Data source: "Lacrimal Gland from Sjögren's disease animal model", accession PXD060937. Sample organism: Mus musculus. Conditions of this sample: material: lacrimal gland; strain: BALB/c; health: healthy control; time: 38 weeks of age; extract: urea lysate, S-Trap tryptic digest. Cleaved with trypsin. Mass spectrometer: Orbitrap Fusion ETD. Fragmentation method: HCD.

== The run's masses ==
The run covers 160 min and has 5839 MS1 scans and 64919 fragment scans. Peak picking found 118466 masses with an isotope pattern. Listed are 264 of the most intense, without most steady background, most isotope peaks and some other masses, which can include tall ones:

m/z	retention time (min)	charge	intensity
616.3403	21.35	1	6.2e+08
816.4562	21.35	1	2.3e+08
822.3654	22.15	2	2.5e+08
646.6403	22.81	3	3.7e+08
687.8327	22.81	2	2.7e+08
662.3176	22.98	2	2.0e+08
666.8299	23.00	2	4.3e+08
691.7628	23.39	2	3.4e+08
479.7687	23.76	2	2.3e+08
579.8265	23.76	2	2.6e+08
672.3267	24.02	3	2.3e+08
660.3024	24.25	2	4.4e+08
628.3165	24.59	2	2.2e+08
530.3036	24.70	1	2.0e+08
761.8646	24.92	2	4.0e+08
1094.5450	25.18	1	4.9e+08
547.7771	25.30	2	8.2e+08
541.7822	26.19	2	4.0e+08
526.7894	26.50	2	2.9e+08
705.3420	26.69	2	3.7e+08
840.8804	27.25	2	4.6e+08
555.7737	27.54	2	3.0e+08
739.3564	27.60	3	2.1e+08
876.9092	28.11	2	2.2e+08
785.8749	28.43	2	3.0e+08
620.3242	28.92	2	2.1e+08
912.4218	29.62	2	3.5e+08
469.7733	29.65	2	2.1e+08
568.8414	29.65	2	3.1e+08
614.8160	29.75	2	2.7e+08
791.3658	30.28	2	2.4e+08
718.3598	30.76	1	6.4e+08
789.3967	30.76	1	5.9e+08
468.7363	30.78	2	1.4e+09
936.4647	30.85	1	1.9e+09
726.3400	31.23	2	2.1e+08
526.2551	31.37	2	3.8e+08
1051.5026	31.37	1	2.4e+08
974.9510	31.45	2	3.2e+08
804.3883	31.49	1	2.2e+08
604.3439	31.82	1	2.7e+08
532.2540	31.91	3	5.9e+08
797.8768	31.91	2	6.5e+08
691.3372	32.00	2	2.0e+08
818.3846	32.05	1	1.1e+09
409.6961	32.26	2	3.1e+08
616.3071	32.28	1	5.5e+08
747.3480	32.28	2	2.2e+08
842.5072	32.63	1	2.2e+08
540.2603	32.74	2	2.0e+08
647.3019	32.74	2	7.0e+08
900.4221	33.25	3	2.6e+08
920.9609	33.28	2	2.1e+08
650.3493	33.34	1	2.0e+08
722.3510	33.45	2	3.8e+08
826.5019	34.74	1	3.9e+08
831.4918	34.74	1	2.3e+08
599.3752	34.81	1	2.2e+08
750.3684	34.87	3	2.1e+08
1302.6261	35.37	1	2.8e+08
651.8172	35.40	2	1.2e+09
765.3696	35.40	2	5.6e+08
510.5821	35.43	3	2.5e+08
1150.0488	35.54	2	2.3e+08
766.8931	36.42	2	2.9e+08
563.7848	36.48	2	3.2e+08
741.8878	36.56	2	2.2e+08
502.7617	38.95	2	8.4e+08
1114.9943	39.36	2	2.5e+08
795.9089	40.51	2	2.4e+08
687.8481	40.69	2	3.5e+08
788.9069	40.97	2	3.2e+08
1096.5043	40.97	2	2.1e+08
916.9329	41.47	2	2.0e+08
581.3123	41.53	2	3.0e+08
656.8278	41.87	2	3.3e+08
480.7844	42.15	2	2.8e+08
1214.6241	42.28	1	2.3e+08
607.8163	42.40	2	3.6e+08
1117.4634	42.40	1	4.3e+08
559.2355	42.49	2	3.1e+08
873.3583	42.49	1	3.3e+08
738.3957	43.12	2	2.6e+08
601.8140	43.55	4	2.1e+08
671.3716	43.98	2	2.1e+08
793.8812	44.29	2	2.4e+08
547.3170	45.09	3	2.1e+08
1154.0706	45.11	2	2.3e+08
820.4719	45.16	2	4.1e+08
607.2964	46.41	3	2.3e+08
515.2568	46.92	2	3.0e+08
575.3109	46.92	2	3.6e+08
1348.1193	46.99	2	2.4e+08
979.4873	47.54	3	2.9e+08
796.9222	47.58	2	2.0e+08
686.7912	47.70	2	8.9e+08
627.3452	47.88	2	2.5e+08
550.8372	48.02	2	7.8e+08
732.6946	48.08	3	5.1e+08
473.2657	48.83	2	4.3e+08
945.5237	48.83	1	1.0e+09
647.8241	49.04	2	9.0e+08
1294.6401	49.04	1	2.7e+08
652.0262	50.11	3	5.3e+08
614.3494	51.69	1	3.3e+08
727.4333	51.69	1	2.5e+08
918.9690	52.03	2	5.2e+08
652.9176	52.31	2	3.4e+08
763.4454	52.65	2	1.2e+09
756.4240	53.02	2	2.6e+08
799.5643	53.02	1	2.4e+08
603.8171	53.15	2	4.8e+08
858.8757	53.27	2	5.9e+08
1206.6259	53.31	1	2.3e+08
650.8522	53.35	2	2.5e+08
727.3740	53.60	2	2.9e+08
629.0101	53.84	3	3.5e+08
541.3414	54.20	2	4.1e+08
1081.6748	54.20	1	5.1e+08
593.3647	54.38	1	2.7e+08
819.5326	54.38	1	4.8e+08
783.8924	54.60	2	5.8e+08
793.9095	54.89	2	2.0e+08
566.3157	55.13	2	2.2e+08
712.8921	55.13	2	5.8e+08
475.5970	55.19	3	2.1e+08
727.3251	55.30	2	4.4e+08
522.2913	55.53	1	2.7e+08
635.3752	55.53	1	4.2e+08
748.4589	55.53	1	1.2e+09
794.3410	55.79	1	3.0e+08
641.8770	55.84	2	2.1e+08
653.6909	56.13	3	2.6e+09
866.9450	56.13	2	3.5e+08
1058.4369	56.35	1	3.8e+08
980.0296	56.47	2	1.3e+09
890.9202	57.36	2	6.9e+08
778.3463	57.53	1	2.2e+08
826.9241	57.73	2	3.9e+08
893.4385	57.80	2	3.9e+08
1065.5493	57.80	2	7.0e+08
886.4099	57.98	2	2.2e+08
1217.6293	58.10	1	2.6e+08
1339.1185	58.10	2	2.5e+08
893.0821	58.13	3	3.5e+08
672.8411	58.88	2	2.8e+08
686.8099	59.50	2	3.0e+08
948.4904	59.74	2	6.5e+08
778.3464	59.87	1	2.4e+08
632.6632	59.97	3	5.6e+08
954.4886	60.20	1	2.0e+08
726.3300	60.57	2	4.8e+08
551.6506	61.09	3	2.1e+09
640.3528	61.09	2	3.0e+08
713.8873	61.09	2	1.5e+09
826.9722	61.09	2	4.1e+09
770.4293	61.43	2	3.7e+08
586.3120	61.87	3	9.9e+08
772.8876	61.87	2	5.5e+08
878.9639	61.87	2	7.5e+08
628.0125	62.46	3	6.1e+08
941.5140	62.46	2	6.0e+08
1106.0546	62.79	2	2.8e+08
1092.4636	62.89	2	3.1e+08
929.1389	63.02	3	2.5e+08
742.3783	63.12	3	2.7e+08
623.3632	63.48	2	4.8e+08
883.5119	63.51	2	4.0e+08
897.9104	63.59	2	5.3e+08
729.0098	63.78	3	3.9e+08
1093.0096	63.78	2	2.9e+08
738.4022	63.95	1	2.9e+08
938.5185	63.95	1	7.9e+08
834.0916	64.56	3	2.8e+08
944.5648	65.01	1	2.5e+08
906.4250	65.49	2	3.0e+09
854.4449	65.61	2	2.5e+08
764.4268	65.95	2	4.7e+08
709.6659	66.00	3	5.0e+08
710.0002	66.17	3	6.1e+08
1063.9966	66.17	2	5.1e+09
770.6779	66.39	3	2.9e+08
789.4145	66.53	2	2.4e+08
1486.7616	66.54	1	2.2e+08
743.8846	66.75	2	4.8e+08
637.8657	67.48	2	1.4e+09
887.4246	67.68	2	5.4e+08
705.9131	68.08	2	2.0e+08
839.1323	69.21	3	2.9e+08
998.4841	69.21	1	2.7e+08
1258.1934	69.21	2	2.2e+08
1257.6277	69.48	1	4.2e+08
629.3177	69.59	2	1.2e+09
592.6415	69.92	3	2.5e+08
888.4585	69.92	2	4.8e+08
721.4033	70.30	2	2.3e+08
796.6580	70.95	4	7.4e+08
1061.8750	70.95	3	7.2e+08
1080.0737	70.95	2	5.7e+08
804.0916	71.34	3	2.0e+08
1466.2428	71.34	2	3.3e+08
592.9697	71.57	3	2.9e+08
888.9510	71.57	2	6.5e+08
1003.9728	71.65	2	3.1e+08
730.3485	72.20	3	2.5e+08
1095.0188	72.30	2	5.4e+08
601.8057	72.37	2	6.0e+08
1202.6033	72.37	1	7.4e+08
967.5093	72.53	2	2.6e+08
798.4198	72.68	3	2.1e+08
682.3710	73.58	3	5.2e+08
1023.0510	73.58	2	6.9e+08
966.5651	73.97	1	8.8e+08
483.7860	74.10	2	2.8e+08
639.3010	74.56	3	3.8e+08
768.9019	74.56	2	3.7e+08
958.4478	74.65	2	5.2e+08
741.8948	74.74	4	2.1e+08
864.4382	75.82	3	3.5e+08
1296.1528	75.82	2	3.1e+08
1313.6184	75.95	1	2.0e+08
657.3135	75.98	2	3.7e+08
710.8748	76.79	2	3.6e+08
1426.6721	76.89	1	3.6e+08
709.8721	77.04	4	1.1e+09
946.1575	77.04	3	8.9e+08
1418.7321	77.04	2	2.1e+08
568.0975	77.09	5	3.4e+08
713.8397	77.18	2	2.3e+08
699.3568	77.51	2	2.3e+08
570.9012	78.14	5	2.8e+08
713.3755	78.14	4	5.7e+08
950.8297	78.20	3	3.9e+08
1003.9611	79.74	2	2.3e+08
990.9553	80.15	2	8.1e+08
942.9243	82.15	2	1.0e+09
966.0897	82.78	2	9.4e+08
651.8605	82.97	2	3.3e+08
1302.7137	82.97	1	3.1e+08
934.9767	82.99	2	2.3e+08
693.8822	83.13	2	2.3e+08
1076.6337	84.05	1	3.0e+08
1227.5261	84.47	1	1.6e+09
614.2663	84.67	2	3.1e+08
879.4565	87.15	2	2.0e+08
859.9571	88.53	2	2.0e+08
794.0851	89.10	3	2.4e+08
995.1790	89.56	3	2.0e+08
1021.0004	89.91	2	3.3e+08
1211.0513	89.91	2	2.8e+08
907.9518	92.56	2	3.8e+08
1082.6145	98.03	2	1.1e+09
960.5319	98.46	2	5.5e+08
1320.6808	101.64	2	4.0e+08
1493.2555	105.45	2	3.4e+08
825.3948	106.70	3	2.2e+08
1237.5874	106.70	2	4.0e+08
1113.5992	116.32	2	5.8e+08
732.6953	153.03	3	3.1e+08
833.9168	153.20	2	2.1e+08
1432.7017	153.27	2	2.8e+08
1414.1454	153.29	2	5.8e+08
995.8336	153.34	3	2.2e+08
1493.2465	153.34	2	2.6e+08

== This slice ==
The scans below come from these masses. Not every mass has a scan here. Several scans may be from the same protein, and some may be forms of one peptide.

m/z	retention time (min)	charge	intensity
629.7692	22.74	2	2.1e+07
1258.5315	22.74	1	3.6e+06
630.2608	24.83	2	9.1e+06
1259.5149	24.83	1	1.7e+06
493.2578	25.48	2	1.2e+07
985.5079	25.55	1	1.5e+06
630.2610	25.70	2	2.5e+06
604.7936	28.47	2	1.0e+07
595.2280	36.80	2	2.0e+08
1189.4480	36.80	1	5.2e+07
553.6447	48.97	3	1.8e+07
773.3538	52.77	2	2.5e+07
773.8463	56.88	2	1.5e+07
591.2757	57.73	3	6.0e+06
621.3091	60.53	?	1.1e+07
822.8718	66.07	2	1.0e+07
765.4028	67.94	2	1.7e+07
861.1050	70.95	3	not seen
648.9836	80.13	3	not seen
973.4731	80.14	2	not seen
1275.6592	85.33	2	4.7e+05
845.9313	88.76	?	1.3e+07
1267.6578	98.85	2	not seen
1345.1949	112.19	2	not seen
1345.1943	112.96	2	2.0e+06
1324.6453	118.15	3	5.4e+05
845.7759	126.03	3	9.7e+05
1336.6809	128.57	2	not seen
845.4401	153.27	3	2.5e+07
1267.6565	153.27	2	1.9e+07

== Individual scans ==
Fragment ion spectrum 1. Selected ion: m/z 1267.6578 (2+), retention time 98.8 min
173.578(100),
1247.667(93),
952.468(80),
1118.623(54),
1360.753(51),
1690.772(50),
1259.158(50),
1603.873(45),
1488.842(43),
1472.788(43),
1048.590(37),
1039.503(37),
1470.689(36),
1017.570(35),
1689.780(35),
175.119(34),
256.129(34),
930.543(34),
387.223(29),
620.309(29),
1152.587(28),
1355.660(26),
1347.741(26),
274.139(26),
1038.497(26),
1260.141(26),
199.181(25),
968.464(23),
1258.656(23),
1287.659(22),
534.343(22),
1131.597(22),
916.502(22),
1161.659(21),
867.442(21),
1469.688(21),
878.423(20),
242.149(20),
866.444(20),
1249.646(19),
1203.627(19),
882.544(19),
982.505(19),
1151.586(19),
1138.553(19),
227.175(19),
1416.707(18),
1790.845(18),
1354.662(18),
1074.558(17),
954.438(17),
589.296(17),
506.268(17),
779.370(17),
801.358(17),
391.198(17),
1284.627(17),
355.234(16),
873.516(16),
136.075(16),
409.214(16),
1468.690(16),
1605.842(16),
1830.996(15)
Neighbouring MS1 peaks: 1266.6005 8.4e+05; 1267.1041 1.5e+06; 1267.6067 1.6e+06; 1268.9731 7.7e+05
Match: TTAIMADNIDKIETSGPLELFVR
Match confidence: 99%
Source protein: Odorant-binding protein 1b (Obp1b, A2AEP0)
Marked peaks: 175.119: y1 +R; 534.343: y4 +LFV; 873.516: y7 +PLE; 930.543: y8 +G; 1017.570: y9 +S; 1118.623: y10 +T; 1247.667: y11 +E; 1360.753: y12 +I; 1488.842: y13 +K; 1603.873: y14 +D; 1830.996: y16 +NI; 1074.558: y19++ +MAD; 274.139: b3 +TTA; 387.223: b4 +I; 589.296: b6 +MA; 1287.659: b12; 1416.707: b13 +E; 256.129: b3-H2O; 801.358: b8-NH3; 1258.656: p-H2O++; 1259.158: p-NH3++
Probable second peptide in the scan: ILQSSSEVGYDAMLGDFVNMVEK, charge 2, m/z 1266.60; its peaks: 227.175: b2; 355.234: b3; 506.268: y4; 620.309: y5; 866.444: y7; 1038.497: y9; 1468.690: y13

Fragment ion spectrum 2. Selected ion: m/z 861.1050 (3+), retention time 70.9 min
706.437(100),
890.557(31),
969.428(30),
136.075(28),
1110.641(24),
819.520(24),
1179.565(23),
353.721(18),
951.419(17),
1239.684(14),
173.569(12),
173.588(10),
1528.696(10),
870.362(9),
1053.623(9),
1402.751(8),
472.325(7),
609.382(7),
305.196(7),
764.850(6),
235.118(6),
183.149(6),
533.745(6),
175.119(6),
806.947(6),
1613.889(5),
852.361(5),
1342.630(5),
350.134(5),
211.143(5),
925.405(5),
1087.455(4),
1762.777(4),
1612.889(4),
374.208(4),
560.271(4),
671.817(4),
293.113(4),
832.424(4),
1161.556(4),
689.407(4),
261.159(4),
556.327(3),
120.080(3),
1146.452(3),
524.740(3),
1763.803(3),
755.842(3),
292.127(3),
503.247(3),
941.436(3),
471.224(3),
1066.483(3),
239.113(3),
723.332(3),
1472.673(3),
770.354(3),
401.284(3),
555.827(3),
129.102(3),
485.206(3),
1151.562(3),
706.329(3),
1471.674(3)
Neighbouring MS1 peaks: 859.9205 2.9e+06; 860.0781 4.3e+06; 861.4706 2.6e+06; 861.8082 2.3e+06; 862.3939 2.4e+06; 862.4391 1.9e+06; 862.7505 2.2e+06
Match: TLM(ox)TFC(mmts)PRTLSTGGSDLHSILIR
Match confidence: 60%
Competing matches: other, 40%
Source protein: WD repeat- and FYVE domain-containing protein 4 (Wdfy4, E9Q2M9), if the peptide is right
Marked peaks: 175.119: y1 +R; 401.284: y3 +LI; 1053.623: y9; 1110.641: y10 +G; 555.827: y10++; 1471.674: b13; 1528.696: b14 +G; 764.850: b14++; 755.842: b14-H2O++; 120.080: immonium F; 556.327: y10++ 13C; 1472.673: b13 13C

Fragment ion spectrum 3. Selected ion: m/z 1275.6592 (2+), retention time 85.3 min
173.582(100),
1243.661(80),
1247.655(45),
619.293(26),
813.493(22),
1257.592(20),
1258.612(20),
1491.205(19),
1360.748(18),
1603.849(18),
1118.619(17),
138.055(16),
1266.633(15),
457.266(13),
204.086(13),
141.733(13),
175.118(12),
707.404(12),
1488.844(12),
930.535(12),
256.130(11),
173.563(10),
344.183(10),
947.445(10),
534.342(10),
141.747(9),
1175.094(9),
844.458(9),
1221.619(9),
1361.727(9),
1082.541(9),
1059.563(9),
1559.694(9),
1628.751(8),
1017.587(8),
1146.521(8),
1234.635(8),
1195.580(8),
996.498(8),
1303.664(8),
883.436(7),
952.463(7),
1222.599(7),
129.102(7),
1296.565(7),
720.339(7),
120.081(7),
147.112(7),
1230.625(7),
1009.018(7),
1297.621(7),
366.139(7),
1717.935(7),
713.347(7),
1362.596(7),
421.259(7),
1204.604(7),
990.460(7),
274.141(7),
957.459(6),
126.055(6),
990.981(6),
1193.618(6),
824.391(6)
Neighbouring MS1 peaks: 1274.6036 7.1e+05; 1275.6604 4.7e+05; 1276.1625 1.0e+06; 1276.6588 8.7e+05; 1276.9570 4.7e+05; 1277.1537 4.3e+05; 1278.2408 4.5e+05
Relative to scan 1, this peptide measures about 16.00 Da heavier. Recurring here: scan 1's y4, y8, y9, y10, y11, y12, y13 and y14. Moved by the same mass, divided by the ion's charge: that scan's b12 to 1303.664, y19++ to 1082.541.
Match: TTAIM(ox)ADNIDKIETSGPLELFVR
Match confidence: 99%
Source protein: Odorant-binding protein 1b (Obp1b, A2AEP0)
Marked peaks: 175.118: y1 +R; 421.259: y3 +FV; 534.342: y4 +L; 930.535: y8; 1017.587: y9 +S; 1118.619: y10 +T; 1247.655: y11 +E; 1360.748: y12 +I; 1488.844: y13 +K; 1603.849: y14 +D; 1009.018: y18++; 1082.541: y19++ +M(ox); 274.141: b3 +TTA; 947.445: b9; 1303.664: b12 +DKI; 1230.625: y11-NH3; 256.130: b3-H2O; 1243.661: p-CH4SO++; 1266.633: p-H2O++; 344.183: internal-IET; 120.081: immonium F

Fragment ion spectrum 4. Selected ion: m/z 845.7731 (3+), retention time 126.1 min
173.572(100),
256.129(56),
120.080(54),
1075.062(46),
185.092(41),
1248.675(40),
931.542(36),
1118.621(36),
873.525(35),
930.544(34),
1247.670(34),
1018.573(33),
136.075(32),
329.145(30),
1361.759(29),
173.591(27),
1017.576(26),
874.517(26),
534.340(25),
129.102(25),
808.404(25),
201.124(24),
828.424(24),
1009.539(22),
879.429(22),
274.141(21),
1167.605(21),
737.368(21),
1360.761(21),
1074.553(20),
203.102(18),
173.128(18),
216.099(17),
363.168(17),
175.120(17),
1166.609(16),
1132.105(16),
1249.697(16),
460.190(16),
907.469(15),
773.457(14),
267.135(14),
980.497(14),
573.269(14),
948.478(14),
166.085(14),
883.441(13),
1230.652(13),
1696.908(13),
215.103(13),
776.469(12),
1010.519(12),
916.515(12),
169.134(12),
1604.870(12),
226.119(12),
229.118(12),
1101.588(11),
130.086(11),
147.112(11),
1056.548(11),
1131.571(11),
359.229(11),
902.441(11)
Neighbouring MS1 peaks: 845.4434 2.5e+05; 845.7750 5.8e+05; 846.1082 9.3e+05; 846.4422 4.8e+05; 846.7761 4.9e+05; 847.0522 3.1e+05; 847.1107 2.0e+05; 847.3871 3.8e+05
Relative to scan 1, this peptide measures about 1.00 Da heavier. Shared peaks include scan 1's y1, y4, y7, y8, y9, y10, y11 and y12. Shifted by that mass, divided by the ion's charge: scan 1's y19++ to 1075.062.
Match: TTAIMADN(deam)IDKIETSGPLELFVR
Match confidence: 75%
Competing matches: other, 25%
Source protein: Odorant-binding protein 1b (Obp1b, A2AEP0), if the peptide is right
Marked peaks: 175.120: y1 +R; 534.340: y4 +LFV; 776.469: y6 +LE; 873.525: y7 +P; 930.544: y8 +G; 1017.576: y9 +S; 1118.621: y10 +T; 1247.670: y11 +E; 1360.761: y12 +I; 1009.539: y18++; 1075.062: y19++ +M; 203.102: b2 +TT; 274.141: b3 +A; 1131.571: b21++; 1101.588: y10-NH3; 1230.652: y11-NH3; 185.092: b2-H2O; 256.129: b3-H2O; 120.080: immonium F; 931.542: y8 13C; 1018.573: y9 13C; 1248.675: y11 13C; 1361.759: y12 13C

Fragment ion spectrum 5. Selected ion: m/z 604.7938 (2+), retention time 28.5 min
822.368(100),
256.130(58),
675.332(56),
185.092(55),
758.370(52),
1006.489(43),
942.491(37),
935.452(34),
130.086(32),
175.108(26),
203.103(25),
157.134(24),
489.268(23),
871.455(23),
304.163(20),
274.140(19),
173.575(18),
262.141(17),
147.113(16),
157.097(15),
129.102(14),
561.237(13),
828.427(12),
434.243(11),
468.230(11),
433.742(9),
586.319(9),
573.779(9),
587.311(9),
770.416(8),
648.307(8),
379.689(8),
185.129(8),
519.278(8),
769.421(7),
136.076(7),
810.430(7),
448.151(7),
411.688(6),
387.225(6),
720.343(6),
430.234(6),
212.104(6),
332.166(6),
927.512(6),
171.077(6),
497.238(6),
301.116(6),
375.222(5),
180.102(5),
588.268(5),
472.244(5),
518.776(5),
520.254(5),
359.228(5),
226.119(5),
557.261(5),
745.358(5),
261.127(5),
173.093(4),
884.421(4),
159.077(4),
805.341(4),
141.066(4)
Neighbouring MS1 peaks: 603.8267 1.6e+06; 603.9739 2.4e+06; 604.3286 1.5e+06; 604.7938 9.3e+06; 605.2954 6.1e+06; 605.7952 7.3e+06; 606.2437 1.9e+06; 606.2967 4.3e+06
Relative to scan 1, this peptide measures about 1325.73 Da lighter. Shared peaks include that scan's b3 and b4. Moved by the same mass, divided by the ion's charge: scan 1's y19++ to 411.688 (y7++ here).
Match: TTAIM(ox)ADNIDK
Match confidence: 99%
Source protein: Odorant-binding protein 1b (Obp1b, A2AEP0)
Marked peaks: 147.113: y1 +K; 262.141: y2 +D; 375.222: y3 +I; 489.268: y4 +N; 675.332: y6 +AD; 822.368: y7 +M(ox); 411.688: y7++; 935.452: y8 +I; 468.230: y8++; 1006.489: y9 +A; 203.103: b2 +TT; 274.140: b3 +A; 387.225: b4 +I; 129.102: y1-H2O; 130.086: y1-NH3; 472.244: y4-NH3; 758.370: y7-CH4SO; 805.341: y7-NH3; 379.689: y7-CH4SO++; 871.455: y8-CH4SO; 942.491: y9-CH4SO; 185.092: b2-H2O; 256.130: b3-H2O; 175.108: a2; 359.228: a4; 157.134: internal-AI-CO; 173.093: internal-TA; 185.129: internal-AI; 261.127: internal-IM(ox); 301.116: internal-ADN; 332.166: internal-AIM(ox); 448.151: internal-M(ox)ADN

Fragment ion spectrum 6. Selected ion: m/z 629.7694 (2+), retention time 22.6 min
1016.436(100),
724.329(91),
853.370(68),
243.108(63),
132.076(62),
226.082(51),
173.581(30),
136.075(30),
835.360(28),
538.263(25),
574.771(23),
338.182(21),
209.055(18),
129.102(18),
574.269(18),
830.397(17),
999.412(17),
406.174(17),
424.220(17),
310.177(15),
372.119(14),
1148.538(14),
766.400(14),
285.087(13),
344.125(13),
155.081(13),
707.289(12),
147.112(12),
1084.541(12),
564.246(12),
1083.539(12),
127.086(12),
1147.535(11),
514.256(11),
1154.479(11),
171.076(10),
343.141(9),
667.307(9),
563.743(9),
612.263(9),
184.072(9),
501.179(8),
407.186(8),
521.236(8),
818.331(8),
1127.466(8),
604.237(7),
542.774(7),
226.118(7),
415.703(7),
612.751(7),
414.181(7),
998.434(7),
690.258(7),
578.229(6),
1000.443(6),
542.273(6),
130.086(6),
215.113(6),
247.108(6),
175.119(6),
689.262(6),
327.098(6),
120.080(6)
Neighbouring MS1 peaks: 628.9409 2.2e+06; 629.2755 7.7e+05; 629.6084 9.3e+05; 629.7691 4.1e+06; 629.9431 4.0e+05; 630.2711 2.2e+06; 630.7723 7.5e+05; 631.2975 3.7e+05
Match: NQYEGENNYK
Match confidence: 99%
Source protein: Odorant-binding protein 1b (Obp1b, A2AEP0)
Marked peaks: 147.112: y1 +K; 310.177: y2 +Y; 424.220: y3 +N; 538.263: y4 +N; 667.307: y5 +E; 724.329: y6 +G; 853.370: y7 +E; 1016.436: y8 +Y; 243.108: b2 +NQ; 406.174: b3 +Y; 129.102: y1-H2O; 130.086: y1-NH3; 521.236: y4-NH3; 835.360: y7-H2O; 998.434: y8-H2O; 999.412: y8-NH3; 1127.466: y9-NH3; 563.743: y9-H2O++; 226.082: b2-NH3; 215.113: a2; 136.075: immonium Y; 564.246: y9-H2O++ 13C

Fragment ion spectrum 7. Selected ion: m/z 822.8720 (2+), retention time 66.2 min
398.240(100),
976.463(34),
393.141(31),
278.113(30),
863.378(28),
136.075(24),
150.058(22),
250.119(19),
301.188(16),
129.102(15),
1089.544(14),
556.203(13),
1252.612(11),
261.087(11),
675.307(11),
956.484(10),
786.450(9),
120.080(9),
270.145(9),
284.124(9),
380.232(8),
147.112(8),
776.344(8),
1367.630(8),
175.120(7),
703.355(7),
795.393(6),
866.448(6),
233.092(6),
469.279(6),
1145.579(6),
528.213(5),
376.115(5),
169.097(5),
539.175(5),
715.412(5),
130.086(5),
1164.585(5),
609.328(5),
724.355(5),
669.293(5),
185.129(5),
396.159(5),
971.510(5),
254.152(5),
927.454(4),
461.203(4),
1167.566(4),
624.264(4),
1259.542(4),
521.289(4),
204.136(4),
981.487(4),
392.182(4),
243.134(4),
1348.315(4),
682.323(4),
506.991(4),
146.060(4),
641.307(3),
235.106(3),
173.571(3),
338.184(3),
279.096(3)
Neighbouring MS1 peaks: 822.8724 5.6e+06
Match: NYDYILSTGC(mmts)APPGK
Match confidence: 99%
Source protein: Glycine N-methyltransferase (Gnmt, Q9QXF8)
Marked peaks: 147.112: y1 +K; 204.136: y2 +G; 301.188: y3 +P; 398.240: y4 +P; 469.279: y5 +A; 675.307: y7 +GC(mmts); 776.344: y8 +T; 863.378: y9 +S; 976.463: y10 +L; 1089.544: y11 +I; 1252.612: y12 +Y; 1367.630: y13 +D; 278.113: b2 +NY; 393.141: b3 +D; 556.203: b4 +Y; 669.293: b5 +I; 129.102: y1-H2O; 130.086: y1-NH3; 380.232: y4-H2O; 261.087: b2-NH3; 376.115: b3-NH3; 539.175: b4-NH3; 250.119: a2; 528.213: a4; 169.097: internal-AP; 279.096: internal-YD; 392.182: internal-DYI; 136.075: immonium Y

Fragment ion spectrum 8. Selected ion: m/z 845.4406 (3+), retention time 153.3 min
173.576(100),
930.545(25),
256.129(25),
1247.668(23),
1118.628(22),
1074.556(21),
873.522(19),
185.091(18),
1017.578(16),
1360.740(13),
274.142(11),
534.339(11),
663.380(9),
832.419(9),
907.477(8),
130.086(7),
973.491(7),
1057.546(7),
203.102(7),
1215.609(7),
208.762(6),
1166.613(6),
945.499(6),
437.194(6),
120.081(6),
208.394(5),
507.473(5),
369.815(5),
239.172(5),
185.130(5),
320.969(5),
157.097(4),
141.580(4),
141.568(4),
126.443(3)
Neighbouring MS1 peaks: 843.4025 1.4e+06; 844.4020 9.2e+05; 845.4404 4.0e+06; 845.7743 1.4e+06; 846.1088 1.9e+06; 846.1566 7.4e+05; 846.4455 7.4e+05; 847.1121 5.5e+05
Same neutral mass as scan 1, in a different charge state, but 54 min later. Recurring here: that scan's y4, y7, y8, y9, y10, y11, y12 and y19++.
Match: TTAIMADNIDKIETSGPLELFVR
Match confidence: 99%
Source protein: Odorant-binding protein 1b (Obp1b, A2AEP0)
Marked peaks: 534.339: y4; 663.380: y5 +E; 873.522: y7 +PL; 930.545: y8 +G; 1017.578: y9 +S; 1118.628: y10 +T; 1247.668: y11 +E; 1360.740: y12 +I; 1074.556: y19++; 1166.613: y21++ +AI; 203.102: b2 +TT; 274.142: b3 +A; 1057.546: b20++; 907.477: y16-NH3++; 185.091: b2-H2O; 256.129: b3-H2O; 185.130: internal-AI; 120.081: immonium F

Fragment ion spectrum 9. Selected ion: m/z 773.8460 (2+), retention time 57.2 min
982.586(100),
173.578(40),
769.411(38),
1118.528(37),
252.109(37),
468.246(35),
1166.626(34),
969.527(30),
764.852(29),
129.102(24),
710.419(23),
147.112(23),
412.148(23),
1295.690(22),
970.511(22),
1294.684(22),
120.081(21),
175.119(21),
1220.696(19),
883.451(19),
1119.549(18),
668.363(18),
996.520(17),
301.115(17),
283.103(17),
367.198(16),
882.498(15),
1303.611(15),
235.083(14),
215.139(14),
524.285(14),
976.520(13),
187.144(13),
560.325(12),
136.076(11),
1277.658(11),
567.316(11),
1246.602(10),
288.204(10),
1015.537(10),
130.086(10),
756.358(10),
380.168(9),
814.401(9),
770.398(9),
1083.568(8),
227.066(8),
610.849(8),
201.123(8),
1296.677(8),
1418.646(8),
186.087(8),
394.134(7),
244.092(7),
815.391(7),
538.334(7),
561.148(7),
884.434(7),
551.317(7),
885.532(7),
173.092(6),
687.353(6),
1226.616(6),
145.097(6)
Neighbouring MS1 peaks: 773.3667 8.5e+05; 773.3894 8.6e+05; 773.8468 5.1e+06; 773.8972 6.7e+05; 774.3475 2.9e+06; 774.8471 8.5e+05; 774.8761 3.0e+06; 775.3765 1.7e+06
Match: QN(deam)GQC(mmts)SLTTVTGYK
Match confidence: 98%
Source protein: Odorant-binding protein 1b (Obp1b, A2AEP0)
Marked peaks: 147.112: y1 +K; 367.198: y3 +GY; 468.246: y4 +T; 567.316: y5 +V; 668.363: y6 +T; 769.411: y7 +T; 882.498: y8 +L; 969.527: y9 +S; 1118.528: y10 +C(mmts); 1246.602: y11 +Q; 1303.611: y12 +G; 1418.646: y13 +N(deam); 244.092: b2 +QN(deam); 301.115: b3 +G; 129.102: y1-H2O; 130.086: y1-NH3; 227.066: b2-NH3; 283.103: b3-H2O; 412.148: b4-NH3; 561.148: b5-NH3; 764.852: p-H2O++; 136.076: immonium Y

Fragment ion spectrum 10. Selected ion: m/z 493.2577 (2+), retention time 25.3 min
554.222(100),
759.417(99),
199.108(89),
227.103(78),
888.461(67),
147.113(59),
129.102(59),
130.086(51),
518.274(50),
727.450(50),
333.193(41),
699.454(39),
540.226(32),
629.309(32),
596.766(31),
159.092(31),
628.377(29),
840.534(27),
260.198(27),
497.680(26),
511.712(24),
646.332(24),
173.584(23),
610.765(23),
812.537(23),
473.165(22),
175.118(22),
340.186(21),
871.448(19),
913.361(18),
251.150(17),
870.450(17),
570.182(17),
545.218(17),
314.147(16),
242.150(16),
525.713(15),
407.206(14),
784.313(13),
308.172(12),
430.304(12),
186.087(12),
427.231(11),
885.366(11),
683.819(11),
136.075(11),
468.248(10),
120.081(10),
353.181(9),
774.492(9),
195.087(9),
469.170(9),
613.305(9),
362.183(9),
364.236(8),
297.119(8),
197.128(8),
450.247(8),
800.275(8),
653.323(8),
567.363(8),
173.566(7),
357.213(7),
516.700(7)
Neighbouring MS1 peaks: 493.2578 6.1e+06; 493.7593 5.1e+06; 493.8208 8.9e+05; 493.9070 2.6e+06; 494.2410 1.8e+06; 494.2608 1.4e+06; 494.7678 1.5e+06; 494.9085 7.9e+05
Match: PELQGQWK
Match confidence: 99%
Source protein: Odorant-binding protein 1b (Obp1b, A2AEP0)
Marked peaks: 147.113: y1 +K; 333.193: y2 +W; 518.274: y4 +GQ; 646.332: y5 +Q; 759.417: y6 +L; 888.461: y7 +E; 227.103: b2 +PE; 340.186: b3 +L; 468.248: b4 +Q; 653.323: b6 +GQ; 129.102: y1-H2O; 130.086: y1-NH3; 629.309: y5-NH3; 870.450: y7-H2O; 199.108: a2; 186.087: internal-QG; 242.150: internal-LQ; 314.147: internal-QGQ; 427.231: internal-LQGQ; 159.092: immonium W; 871.448: y7-H2O 13C

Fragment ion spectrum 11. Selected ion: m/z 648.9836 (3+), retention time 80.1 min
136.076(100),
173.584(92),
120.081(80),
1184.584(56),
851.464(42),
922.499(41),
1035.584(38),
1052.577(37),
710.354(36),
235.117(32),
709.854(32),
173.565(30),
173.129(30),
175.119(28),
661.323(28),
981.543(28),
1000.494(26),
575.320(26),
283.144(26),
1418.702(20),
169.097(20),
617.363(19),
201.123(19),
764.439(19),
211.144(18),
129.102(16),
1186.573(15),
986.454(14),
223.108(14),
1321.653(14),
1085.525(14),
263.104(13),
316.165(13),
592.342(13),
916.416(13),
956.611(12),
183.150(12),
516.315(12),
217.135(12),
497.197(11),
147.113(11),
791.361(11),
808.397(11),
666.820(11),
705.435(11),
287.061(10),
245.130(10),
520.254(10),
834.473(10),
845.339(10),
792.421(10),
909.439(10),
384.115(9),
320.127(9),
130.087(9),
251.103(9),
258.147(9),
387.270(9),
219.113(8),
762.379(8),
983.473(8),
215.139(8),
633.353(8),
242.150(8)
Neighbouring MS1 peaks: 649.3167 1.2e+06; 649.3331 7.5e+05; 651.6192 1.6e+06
Match: LSYYPHC(mmts)LASFTELVR
Match confidence: 99%
Source protein: Glycine N-methyltransferase (Gnmt, Q9QXF8)
Marked peaks: 175.119: y1 +R; 387.270: y3 +LV; 516.315: y4 +E; 617.363: y5 +T; 764.439: y6 +F; 851.464: y7 +S; 922.499: y8 +A; 1035.584: y9 +L; 1184.584: y10 +C(mmts); 1321.653: y11 +H; 661.323: y11++; 1418.702: y12 +P; 709.854: y12++; 201.123: b2 +LS; 173.129: a2; 223.108: internal-SY-CO; 235.117: internal-PH; 251.103: internal-SY; 287.061: internal-HC(mmts); 384.115: internal-PHC(mmts); 497.197: internal-PHC(mmts)L; 120.081: immonium F; 136.076: immonium Y; 710.354: y12++ 13C

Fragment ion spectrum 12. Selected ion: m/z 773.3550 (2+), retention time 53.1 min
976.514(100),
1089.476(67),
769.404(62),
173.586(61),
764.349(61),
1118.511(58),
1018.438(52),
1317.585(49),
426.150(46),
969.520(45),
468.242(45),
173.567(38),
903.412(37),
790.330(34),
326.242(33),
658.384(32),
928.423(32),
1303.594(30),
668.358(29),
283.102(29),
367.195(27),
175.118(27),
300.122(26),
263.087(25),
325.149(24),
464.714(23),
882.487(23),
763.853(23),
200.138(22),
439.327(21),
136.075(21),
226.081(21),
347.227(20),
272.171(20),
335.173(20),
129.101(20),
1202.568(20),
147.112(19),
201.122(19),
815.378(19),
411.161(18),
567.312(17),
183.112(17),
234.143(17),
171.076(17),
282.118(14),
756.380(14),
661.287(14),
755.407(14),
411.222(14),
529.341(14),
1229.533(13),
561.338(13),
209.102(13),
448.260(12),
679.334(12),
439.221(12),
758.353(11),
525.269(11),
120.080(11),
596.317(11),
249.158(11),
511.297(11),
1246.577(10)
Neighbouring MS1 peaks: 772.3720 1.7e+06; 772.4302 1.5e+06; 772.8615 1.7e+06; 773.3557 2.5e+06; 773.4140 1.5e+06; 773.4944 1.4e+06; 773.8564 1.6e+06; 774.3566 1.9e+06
Compared with scan 9, this peptide measures about 0.98 Da lighter. Shared peaks include scan 9's y5, y6, y7, y8, y9, y10, y11 and y12.
Match: QNGQC(mmts)SLTTVTGYK
Match confidence: 99%
Source protein: Odorant-binding protein 1b (Obp1b, A2AEP0)
Marked peaks: 147.112: y1 +K; 367.195: y3 +GY; 468.242: y4 +T; 567.312: y5 +V; 668.358: y6 +T; 769.404: y7 +T; 882.487: y8 +L; 969.520: y9 +S; 1118.511: y10 +C(mmts); 1246.577: y11 +Q; 1303.594: y12 +G; 129.101: y1-H2O; 226.081: b2-NH3; 282.118: b3-H2O; 283.102: b3-NH3; 411.161: b4-NH3; 764.349: p-H2O++; 136.075: immonium Y

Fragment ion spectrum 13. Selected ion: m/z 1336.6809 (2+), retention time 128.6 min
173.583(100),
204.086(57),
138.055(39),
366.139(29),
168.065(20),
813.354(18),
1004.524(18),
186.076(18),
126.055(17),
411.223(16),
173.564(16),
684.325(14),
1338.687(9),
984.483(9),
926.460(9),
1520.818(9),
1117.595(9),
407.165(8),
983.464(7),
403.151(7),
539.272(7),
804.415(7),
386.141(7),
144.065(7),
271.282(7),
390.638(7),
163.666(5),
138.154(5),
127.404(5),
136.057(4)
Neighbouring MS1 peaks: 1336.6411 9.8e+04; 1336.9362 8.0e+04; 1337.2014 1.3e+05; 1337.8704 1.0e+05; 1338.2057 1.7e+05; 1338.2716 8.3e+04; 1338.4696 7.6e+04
Match: (pyro)-QTVVSDAELGAVESSVISLLQEAESK
Match confidence: 90%
Source protein: WD repeat-containing protein 11 (Wdr11, Q8K1X1)
Marked peaks: 804.415: y7; 1004.524: y9 +SL; 1117.595: y10 +I; 411.223: b4; 684.325: b7 +SDA; 813.354: b8 +E; 926.460: b9 +L; 983.464: b10 +G

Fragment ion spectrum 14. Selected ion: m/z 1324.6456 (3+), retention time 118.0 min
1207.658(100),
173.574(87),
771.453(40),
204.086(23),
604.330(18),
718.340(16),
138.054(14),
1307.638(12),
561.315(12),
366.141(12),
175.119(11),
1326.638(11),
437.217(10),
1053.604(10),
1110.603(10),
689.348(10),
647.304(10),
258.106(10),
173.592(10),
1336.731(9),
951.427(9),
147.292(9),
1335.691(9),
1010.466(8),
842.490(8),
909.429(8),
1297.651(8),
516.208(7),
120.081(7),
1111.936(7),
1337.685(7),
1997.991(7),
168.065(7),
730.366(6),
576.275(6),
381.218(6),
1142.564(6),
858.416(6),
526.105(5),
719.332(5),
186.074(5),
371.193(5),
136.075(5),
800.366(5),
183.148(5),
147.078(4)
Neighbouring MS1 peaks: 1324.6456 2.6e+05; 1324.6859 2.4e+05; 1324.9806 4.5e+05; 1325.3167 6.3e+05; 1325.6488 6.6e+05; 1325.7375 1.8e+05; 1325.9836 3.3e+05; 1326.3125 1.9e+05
Match: EFEQLAPILDGFSLMTYDYSTSQQPGPNAPLSWIR
Match confidence: 90%
Source protein: Chitinase domain-containing protein 1 (Chid1, Q922Q9)
Marked peaks: 175.119: y1 +R; 561.315: y4 +SWI; 771.453: y6 +PL; 842.490: y7 +A; 1110.603: y10 +GPN; 1207.658: y11 +P; 604.330: y11++; 647.304: b5; 718.340: b6 +A; 516.208: b4-H2O; 258.106: internal-EQ; 371.193: internal-EQL; 437.217: internal-PGPNA; 120.081: immonium F; 136.075: immonium Y

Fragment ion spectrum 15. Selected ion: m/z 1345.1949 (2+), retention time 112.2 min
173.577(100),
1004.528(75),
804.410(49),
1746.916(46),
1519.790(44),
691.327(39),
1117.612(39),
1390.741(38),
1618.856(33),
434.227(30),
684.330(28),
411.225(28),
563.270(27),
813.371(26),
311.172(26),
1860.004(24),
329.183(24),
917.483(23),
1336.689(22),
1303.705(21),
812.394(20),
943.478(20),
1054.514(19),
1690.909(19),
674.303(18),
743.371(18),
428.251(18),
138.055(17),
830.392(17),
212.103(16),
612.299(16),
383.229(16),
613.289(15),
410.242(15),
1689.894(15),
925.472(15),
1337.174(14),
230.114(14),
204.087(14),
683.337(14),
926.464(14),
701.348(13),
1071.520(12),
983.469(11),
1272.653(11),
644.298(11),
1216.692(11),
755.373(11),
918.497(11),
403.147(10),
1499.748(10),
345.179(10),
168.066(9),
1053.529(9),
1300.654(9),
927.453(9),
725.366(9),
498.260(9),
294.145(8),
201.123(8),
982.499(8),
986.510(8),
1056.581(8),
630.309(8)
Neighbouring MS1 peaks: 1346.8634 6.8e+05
Relative to scan 13, this peptide measures about 17.03 Da heavier. Recurring here: that scan's y7, y9 and y10. Moved by the same mass: scan 13's b4 to 428.251, b7 to 701.348, b8 to 830.392, b9 to 943.478.
Match: QTVVSDAELGAVESSVISLLQEAESK
Match confidence: 99%
Source protein: WD repeat-containing protein 11 (Wdr11, Q8K1X1)
Marked peaks: 434.227: y4; 563.270: y5 +E; 691.327: y6 +Q; 804.410: y7 +L; 1004.528: y9 +SL; 1117.612: y10 +I; 1216.692: y11 +V; 1303.705: y12 +S; 1390.741: y13 +S; 1519.790: y14 +E; 1618.856: y15 +V; 1689.894: y16 +A; 1746.916: y17 +G; 1860.004: y18 +L; 230.114: b2 +QT; 329.183: b3 +V; 428.251: b4 +V; 630.309: b6 +SD; 701.348: b7 +A; 830.392: b8 +E; 943.478: b9 +L; 345.179: y3-H2O; 674.303: y6-NH3; 986.510: y9-H2O; 1272.653: y25-NH3++; 212.103: b2-H2O; 311.172: b3-H2O; 410.242: b4-H2O; 411.225: b4-NH3; 498.260: b5-NH3; 612.299: b6-H2O; 613.289: b6-NH3; 683.337: b7-H2O; 813.371: b8-NH3; 925.472: b9-H2O; 983.469: b10-NH3; 1053.529: b11-H2O; 1054.514: b11-NH3; 1336.689: p-NH3++; 201.123: internal-TV; 403.147: internal-SDAE; 1690.909: y16 13C

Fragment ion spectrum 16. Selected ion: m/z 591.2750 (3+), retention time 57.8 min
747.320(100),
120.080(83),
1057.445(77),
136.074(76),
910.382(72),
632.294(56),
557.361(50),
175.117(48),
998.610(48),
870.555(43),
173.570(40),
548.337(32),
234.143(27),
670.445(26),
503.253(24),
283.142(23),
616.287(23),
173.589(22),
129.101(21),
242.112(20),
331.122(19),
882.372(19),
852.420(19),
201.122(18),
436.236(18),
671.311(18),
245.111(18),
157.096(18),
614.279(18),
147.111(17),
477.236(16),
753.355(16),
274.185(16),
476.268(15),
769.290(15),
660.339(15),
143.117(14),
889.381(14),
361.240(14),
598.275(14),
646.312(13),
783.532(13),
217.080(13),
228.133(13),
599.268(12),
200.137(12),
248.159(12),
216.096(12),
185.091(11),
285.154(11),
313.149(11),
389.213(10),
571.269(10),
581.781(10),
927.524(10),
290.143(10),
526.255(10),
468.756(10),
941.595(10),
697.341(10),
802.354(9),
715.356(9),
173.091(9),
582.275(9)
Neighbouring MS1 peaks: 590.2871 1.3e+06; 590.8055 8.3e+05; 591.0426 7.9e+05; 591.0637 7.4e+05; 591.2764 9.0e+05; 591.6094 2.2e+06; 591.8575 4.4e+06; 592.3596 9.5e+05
Match: ATSENLVFYDENVDR
Match confidence: 99%
Source protein: Odorant-binding protein 1b (Obp1b, A2AEP0)
Marked peaks: 175.117: y1 +R; 290.143: y2 +D; 389.213: y3 +V; 503.253: y4 +N; 632.294: y5 +E; 747.320: y6 +D; 910.382: y7 +Y; 1057.445: y8 +F; 173.091: b2 +AT; 616.287: b6; 715.356: b7 +V; 614.279: y5-H2O; 242.112: b3-H2O; 598.275: b6-H2O; 697.341: b7-H2O; 200.137: internal-NL-CO; 217.080: internal-SE; 228.133: internal-NL; 331.122: internal-SEN; 120.080: immonium F; 136.074: immonium Y
Probable second peptide in the scan: SPGASLLPVLTK, charge 2, m/z 591.86; its peaks: 147.111: y1; 185.091: b2; 248.159: y2; 313.149: b4; 361.240: y3; 557.361: y5; 670.445: y6; 783.532: y7; 870.555: y8; 941.595: y9; 998.610: y10

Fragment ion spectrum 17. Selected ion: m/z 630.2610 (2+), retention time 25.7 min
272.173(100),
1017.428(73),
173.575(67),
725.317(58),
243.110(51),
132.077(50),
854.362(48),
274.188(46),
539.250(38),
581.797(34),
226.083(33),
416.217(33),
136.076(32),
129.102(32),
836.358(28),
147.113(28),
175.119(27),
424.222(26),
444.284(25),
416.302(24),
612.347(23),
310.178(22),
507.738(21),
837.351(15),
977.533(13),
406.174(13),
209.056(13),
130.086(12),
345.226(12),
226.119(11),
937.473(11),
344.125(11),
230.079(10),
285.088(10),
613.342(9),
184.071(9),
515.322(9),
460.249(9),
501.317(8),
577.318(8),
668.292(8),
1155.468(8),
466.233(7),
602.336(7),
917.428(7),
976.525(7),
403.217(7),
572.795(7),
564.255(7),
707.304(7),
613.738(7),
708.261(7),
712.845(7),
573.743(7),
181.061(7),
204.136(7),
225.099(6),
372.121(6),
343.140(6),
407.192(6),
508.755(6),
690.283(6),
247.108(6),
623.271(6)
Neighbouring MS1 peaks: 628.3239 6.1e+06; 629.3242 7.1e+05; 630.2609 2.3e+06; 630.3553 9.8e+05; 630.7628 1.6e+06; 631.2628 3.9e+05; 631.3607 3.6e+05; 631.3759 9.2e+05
Relative to scan 6, this peptide measures about 0.98 Da heavier. Recurring here: that scan's b2, b3, y1, y2 and y3. Moved by the same mass: scan 6's y4 to 539.250, y5 to 668.292, y6 to 725.317, y7 to 854.362, y8 to 1017.428.
Match: NQYEGEN(deam)NYK
Match confidence: 98%
Source protein: Odorant-binding protein 1b (Obp1b, A2AEP0)
Marked peaks: 147.113: y1 +K; 310.178: y2 +Y; 424.222: y3 +N; 539.250: y4 +N(deam); 668.292: y5 +E; 725.317: y6 +G; 854.362: y7 +E; 1017.428: y8 +Y; 243.110: b2 +NQ; 406.174: b3 +Y; 129.102: y1-H2O; 130.086: y1-NH3; 407.192: y3-NH3; 707.304: y6-H2O; 836.358: y7-H2O; 225.099: b2-H2O; 226.083: b2-NH3; 136.076: immonium Y

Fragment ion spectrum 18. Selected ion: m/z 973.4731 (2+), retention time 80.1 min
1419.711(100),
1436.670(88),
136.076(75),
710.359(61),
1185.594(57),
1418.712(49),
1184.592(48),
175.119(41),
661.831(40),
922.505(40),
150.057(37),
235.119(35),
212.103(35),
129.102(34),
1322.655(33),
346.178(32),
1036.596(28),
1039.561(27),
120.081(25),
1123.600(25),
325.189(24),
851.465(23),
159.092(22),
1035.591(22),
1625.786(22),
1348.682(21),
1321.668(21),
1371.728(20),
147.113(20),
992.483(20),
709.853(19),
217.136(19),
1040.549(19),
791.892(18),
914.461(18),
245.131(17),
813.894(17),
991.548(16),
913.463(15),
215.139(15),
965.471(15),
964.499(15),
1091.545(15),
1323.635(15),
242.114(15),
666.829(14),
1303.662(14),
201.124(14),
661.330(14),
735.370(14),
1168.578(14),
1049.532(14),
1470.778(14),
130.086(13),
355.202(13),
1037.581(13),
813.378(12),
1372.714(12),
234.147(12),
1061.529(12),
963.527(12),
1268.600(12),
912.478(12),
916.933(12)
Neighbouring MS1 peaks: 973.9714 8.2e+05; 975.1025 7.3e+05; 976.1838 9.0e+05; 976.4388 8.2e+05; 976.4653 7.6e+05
Match: LSYYPHC(mmts)LASFTELVR isolated at M+1
Match confidence: 99%
Source protein: Glycine N-methyltransferase (Gnmt, Q9QXF8)
Marked peaks: 175.119: y1 +R; 851.465: y7; 922.505: y8 +A; 1035.591: y9 +L; 1184.592: y10 +C(mmts); 1321.668: y11 +H; 661.330: y11++; 1418.712: y12 +P; 709.853: y12++; 201.124: b2 +LS; 1303.662: y11-H2O; 346.178: b3-H2O; 120.081: immonium F; 136.076: immonium Y; 661.831: y11++ 13C; 710.359: y12++ 13C; 1036.596: y9 13C; 1185.594: y10 13C; 1419.711: y12 13C

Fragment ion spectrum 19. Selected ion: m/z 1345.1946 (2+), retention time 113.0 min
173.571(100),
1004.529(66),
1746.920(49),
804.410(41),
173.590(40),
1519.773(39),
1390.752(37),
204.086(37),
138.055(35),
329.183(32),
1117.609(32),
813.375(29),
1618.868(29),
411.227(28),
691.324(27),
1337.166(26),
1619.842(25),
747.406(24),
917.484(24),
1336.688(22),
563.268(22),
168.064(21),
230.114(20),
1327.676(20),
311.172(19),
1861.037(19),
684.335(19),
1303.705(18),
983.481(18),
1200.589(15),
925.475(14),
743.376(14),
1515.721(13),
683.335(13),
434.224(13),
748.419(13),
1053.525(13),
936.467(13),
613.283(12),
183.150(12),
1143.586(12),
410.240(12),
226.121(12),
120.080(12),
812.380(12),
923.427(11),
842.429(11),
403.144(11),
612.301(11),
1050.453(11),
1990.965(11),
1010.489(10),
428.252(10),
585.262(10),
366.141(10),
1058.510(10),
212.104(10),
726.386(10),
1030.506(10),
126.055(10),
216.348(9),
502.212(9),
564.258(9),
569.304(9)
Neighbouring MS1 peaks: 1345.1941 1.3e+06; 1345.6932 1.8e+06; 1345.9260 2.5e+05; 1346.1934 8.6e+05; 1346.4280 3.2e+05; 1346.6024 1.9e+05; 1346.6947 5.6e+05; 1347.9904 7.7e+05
Same precursor as scan 15. The peaks in common include that scan's y7, y9, y10, y12, y13, y14, y15 and y17.
Match: QTVVSDAELGAVESSVISLLQEAESK
Match confidence: 99%
Source protein: WD repeat-containing protein 11 (Wdr11, Q8K1X1)
Marked peaks: 434.224: y4; 563.268: y5 +E; 691.324: y6 +Q; 804.410: y7 +L; 917.484: y8 +L; 1004.529: y9 +S; 1117.609: y10 +I; 1303.705: y12 +SV; 1390.752: y13 +S; 1519.773: y14 +E; 1618.868: y15 +V; 1746.920: y17 +GA; 230.114: b2 +QT; 329.183: b3 +V; 428.252: b4 +V; 212.104: b2-H2O; 311.172: b3-H2O; 410.240: b4-H2O; 411.227: b4-NH3; 612.301: b6-H2O; 613.283: b6-NH3; 683.335: b7-H2O; 812.380: b8-H2O; 813.375: b8-NH3; 925.475: b9-H2O; 983.481: b10-NH3; 1053.525: b11-H2O; 1336.688: p-NH3++; 403.144: internal-SDAE

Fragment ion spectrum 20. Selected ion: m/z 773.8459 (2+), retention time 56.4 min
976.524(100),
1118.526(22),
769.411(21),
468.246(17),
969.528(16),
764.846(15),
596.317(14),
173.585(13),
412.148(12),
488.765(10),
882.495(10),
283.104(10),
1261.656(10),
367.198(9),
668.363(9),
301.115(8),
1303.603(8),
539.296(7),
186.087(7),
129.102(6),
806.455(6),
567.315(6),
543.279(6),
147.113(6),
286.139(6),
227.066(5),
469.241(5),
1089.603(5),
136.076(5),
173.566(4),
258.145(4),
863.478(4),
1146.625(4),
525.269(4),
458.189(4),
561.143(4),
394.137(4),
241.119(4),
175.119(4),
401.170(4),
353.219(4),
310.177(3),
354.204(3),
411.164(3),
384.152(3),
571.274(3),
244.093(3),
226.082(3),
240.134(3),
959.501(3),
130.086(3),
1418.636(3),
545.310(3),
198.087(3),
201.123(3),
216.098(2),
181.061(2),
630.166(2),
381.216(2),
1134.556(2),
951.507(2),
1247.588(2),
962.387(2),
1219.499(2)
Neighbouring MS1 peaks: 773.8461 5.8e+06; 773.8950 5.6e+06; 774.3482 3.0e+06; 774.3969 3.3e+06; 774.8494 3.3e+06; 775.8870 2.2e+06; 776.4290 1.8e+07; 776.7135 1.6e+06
Same precursor as scan 9. Shared peaks include that scan's y5, y6, y7, y8, y9, y10, y12 and y13.
Match: QN(deam)GQC(mmts)SLTTVTGYK
Match confidence: 98%
Source protein: Odorant-binding protein 1b (Obp1b, A2AEP0)
Marked peaks: 147.113: y1 +K; 310.177: y2 +Y; 367.198: y3 +G; 468.246: y4 +T; 567.315: y5 +V; 668.363: y6 +T; 769.411: y7 +T; 882.495: y8 +L; 969.528: y9 +S; 1118.526: y10 +C(mmts); 1303.603: y12 +GQ; 1418.636: y13 +N(deam); 244.093: b2 +QN(deam); 301.115: b3 +G; 129.102: y1-H2O; 130.086: y1-NH3; 226.082: b2-H2O; 227.066: b2-NH3; 283.104: b3-H2O; 411.164: b4-H2O; 412.148: b4-NH3; 561.143: b5-NH3; 216.098: a2; 764.846: p-H2O++; 186.087: internal-GQ; 201.123: internal-SL; 240.134: internal-VTG-H2O; 258.145: internal-VTG; 136.076: immonium Y

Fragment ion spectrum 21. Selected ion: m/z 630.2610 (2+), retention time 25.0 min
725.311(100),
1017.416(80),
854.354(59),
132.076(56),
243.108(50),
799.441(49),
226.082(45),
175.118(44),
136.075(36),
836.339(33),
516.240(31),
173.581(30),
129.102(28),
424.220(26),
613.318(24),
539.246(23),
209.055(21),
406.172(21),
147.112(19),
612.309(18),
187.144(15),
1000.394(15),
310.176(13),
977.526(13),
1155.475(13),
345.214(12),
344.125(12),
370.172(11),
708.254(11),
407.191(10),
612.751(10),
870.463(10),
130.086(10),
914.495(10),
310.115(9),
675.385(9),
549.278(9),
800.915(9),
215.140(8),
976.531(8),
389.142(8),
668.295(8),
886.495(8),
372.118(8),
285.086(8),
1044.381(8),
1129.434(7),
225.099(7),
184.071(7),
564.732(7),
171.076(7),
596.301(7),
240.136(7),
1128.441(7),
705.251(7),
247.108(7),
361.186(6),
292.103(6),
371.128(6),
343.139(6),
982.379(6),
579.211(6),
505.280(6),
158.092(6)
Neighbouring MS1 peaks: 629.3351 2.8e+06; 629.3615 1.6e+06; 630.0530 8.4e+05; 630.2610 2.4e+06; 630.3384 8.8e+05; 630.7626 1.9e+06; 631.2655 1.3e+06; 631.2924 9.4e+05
Same precursor as scan 17. The peaks in common include scan 17's y1, y2, y3, y4, y5, y6, y7 and y8.
Match: NQYEGEN(deam)NYK
Match confidence: 98%
Source protein: Odorant-binding protein 1b (Obp1b, A2AEP0)
Marked peaks: 147.112: y1 +K; 310.176: y2 +Y; 424.220: y3 +N; 539.246: y4 +N(deam); 668.295: y5 +E; 725.311: y6 +G; 854.354: y7 +E; 1017.416: y8 +Y; 243.108: b2 +NQ; 406.172: b3 +Y; 129.102: y1-H2O; 130.086: y1-NH3; 407.191: y3-NH3; 836.339: y7-H2O; 1000.394: y8-NH3; 1128.441: y9-NH3; 564.732: y9-NH3++; 225.099: b2-H2O; 226.082: b2-NH3; 389.142: b3-NH3; 136.075: immonium Y; 1129.434: y9-NH3 13C

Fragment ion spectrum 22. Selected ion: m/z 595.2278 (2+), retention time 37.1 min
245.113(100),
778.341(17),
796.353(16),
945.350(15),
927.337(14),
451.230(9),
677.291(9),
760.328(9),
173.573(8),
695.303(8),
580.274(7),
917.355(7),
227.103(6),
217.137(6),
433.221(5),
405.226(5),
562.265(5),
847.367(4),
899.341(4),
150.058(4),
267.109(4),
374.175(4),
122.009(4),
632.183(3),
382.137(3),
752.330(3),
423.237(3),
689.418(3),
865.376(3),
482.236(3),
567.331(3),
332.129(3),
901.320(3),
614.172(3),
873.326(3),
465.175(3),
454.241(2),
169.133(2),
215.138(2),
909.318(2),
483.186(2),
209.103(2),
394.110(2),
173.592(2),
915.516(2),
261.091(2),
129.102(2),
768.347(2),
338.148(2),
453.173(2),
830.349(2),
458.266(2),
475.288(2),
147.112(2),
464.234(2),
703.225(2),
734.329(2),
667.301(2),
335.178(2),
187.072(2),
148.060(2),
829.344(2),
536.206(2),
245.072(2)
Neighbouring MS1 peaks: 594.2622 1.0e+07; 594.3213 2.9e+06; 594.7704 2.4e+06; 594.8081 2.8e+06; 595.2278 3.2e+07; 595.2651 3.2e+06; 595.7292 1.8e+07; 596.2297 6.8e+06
Match: ELAHEDTC(mmts)PE
Match confidence: 99%
Source protein: Odorant-binding protein 1b (Obp1b, A2AEP0)
Marked peaks: 148.060: y1 +E; 245.113: y2 +P; 394.110: y3 +C(mmts); 451.230: b4; 580.274: b5 +E; 695.303: b6 +D; 796.353: b7 +T; 945.350: b8 +C(mmts); 227.103: y2-H2O; 433.221: b4-H2O; 562.265: b5-H2O; 677.291: b6-H2O; 778.341: b7-H2O; 927.337: b8-H2O; 215.138: a2; 423.237: a4; 917.355: a8; 209.103: internal-AH; 267.109: internal-HE; 338.148: internal-AHE; 382.137: internal-HED; 453.173: internal-AHED; 483.186: internal-HEDT

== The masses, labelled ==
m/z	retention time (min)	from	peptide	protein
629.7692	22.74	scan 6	NQYEGENNYK	Obp1b
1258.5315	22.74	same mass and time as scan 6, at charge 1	NQYEGENNYK	Obp1b
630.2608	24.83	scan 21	NQYEGEN(deam)NYK	Obp1b
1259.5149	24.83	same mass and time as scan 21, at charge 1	NQYEGEN(deam)NYK	Obp1b
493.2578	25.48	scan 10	PELQGQWK	Obp1b
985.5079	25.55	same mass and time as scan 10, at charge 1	PELQGQWK	Obp1b
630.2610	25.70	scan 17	NQYEGEN(deam)NYK	Obp1b
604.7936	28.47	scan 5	TTAIM(ox)ADNIDK	Obp1b
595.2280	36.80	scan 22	ELAHEDTC(mmts)PE	Obp1b
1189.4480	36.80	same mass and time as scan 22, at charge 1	ELAHEDTC(mmts)PE	Obp1b
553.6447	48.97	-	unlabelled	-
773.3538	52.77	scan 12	QNGQC(mmts)SLTTVTGYK	Obp1b
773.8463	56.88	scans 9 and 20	QN(deam)GQC(mmts)SLTTVTGYK	Obp1b
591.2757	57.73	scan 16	ATSENLVFYDENVDR	Obp1b
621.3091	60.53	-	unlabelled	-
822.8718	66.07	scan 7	NYDYILSTGC(mmts)APPGK	Gnmt
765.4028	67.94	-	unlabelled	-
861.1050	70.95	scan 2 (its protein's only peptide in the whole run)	TLM(ox)TFC(mmts)PRTLSTGGSDLHSILIR (uncertain)	Wdfy4, if the peptide is right (rests on one peptide)
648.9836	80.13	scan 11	LSYYPHC(mmts)LASFTELVR	Gnmt
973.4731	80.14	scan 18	LSYYPHC(mmts)LASFTELVR isolated at M+1	Gnmt
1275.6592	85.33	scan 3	TTAIM(ox)ADNIDKIETSGPLELFVR	Obp1b
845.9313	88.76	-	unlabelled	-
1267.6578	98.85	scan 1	TTAIMADNIDKIETSGPLELFVR	Obp1b
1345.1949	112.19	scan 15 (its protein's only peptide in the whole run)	QTVVSDAELGAVESSVISLLQEAESK	Wdr11 (rests on one peptide)
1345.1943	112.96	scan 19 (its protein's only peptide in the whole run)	QTVVSDAELGAVESSVISLLQEAESK	Wdr11 (rests on one peptide)
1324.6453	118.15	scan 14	EFEQLAPILDGFSLMTYDYSTSQQPGPNAPLSWIR	Chid1
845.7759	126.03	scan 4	TTAIMADN(deam)IDKIETSGPLELFVR (uncertain)	Obp1b, if the peptide is right
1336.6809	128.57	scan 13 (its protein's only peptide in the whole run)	(pyro)-QTVVSDAELGAVESSVISLLQEAESK	Wdr11 (rests on one peptide)
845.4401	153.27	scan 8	TTAIMADNIDKIETSGPLELFVR	Obp1b
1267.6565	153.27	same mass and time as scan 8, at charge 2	TTAIMADNIDKIETSGPLELFVR	Obp1b

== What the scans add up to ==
- Scans 1, 3, 5, 6, 8, 9, 10, 12, 16, 17, 20, 21 and 22: 7 peptides of Odorant-binding protein 1b (Obp1b, A2AEP0). These scans cover residues 23-53, 72-85, 94-103, 107-121 and 162-171 of its 171 residues. Scan 4 may belong here too.
- Scans 7, 11 and 18: 2 peptides of Glycine N-methyltransferase (Gnmt, Q9QXF8). These scans cover residues 177-191 and 241-256 of its 293 residues.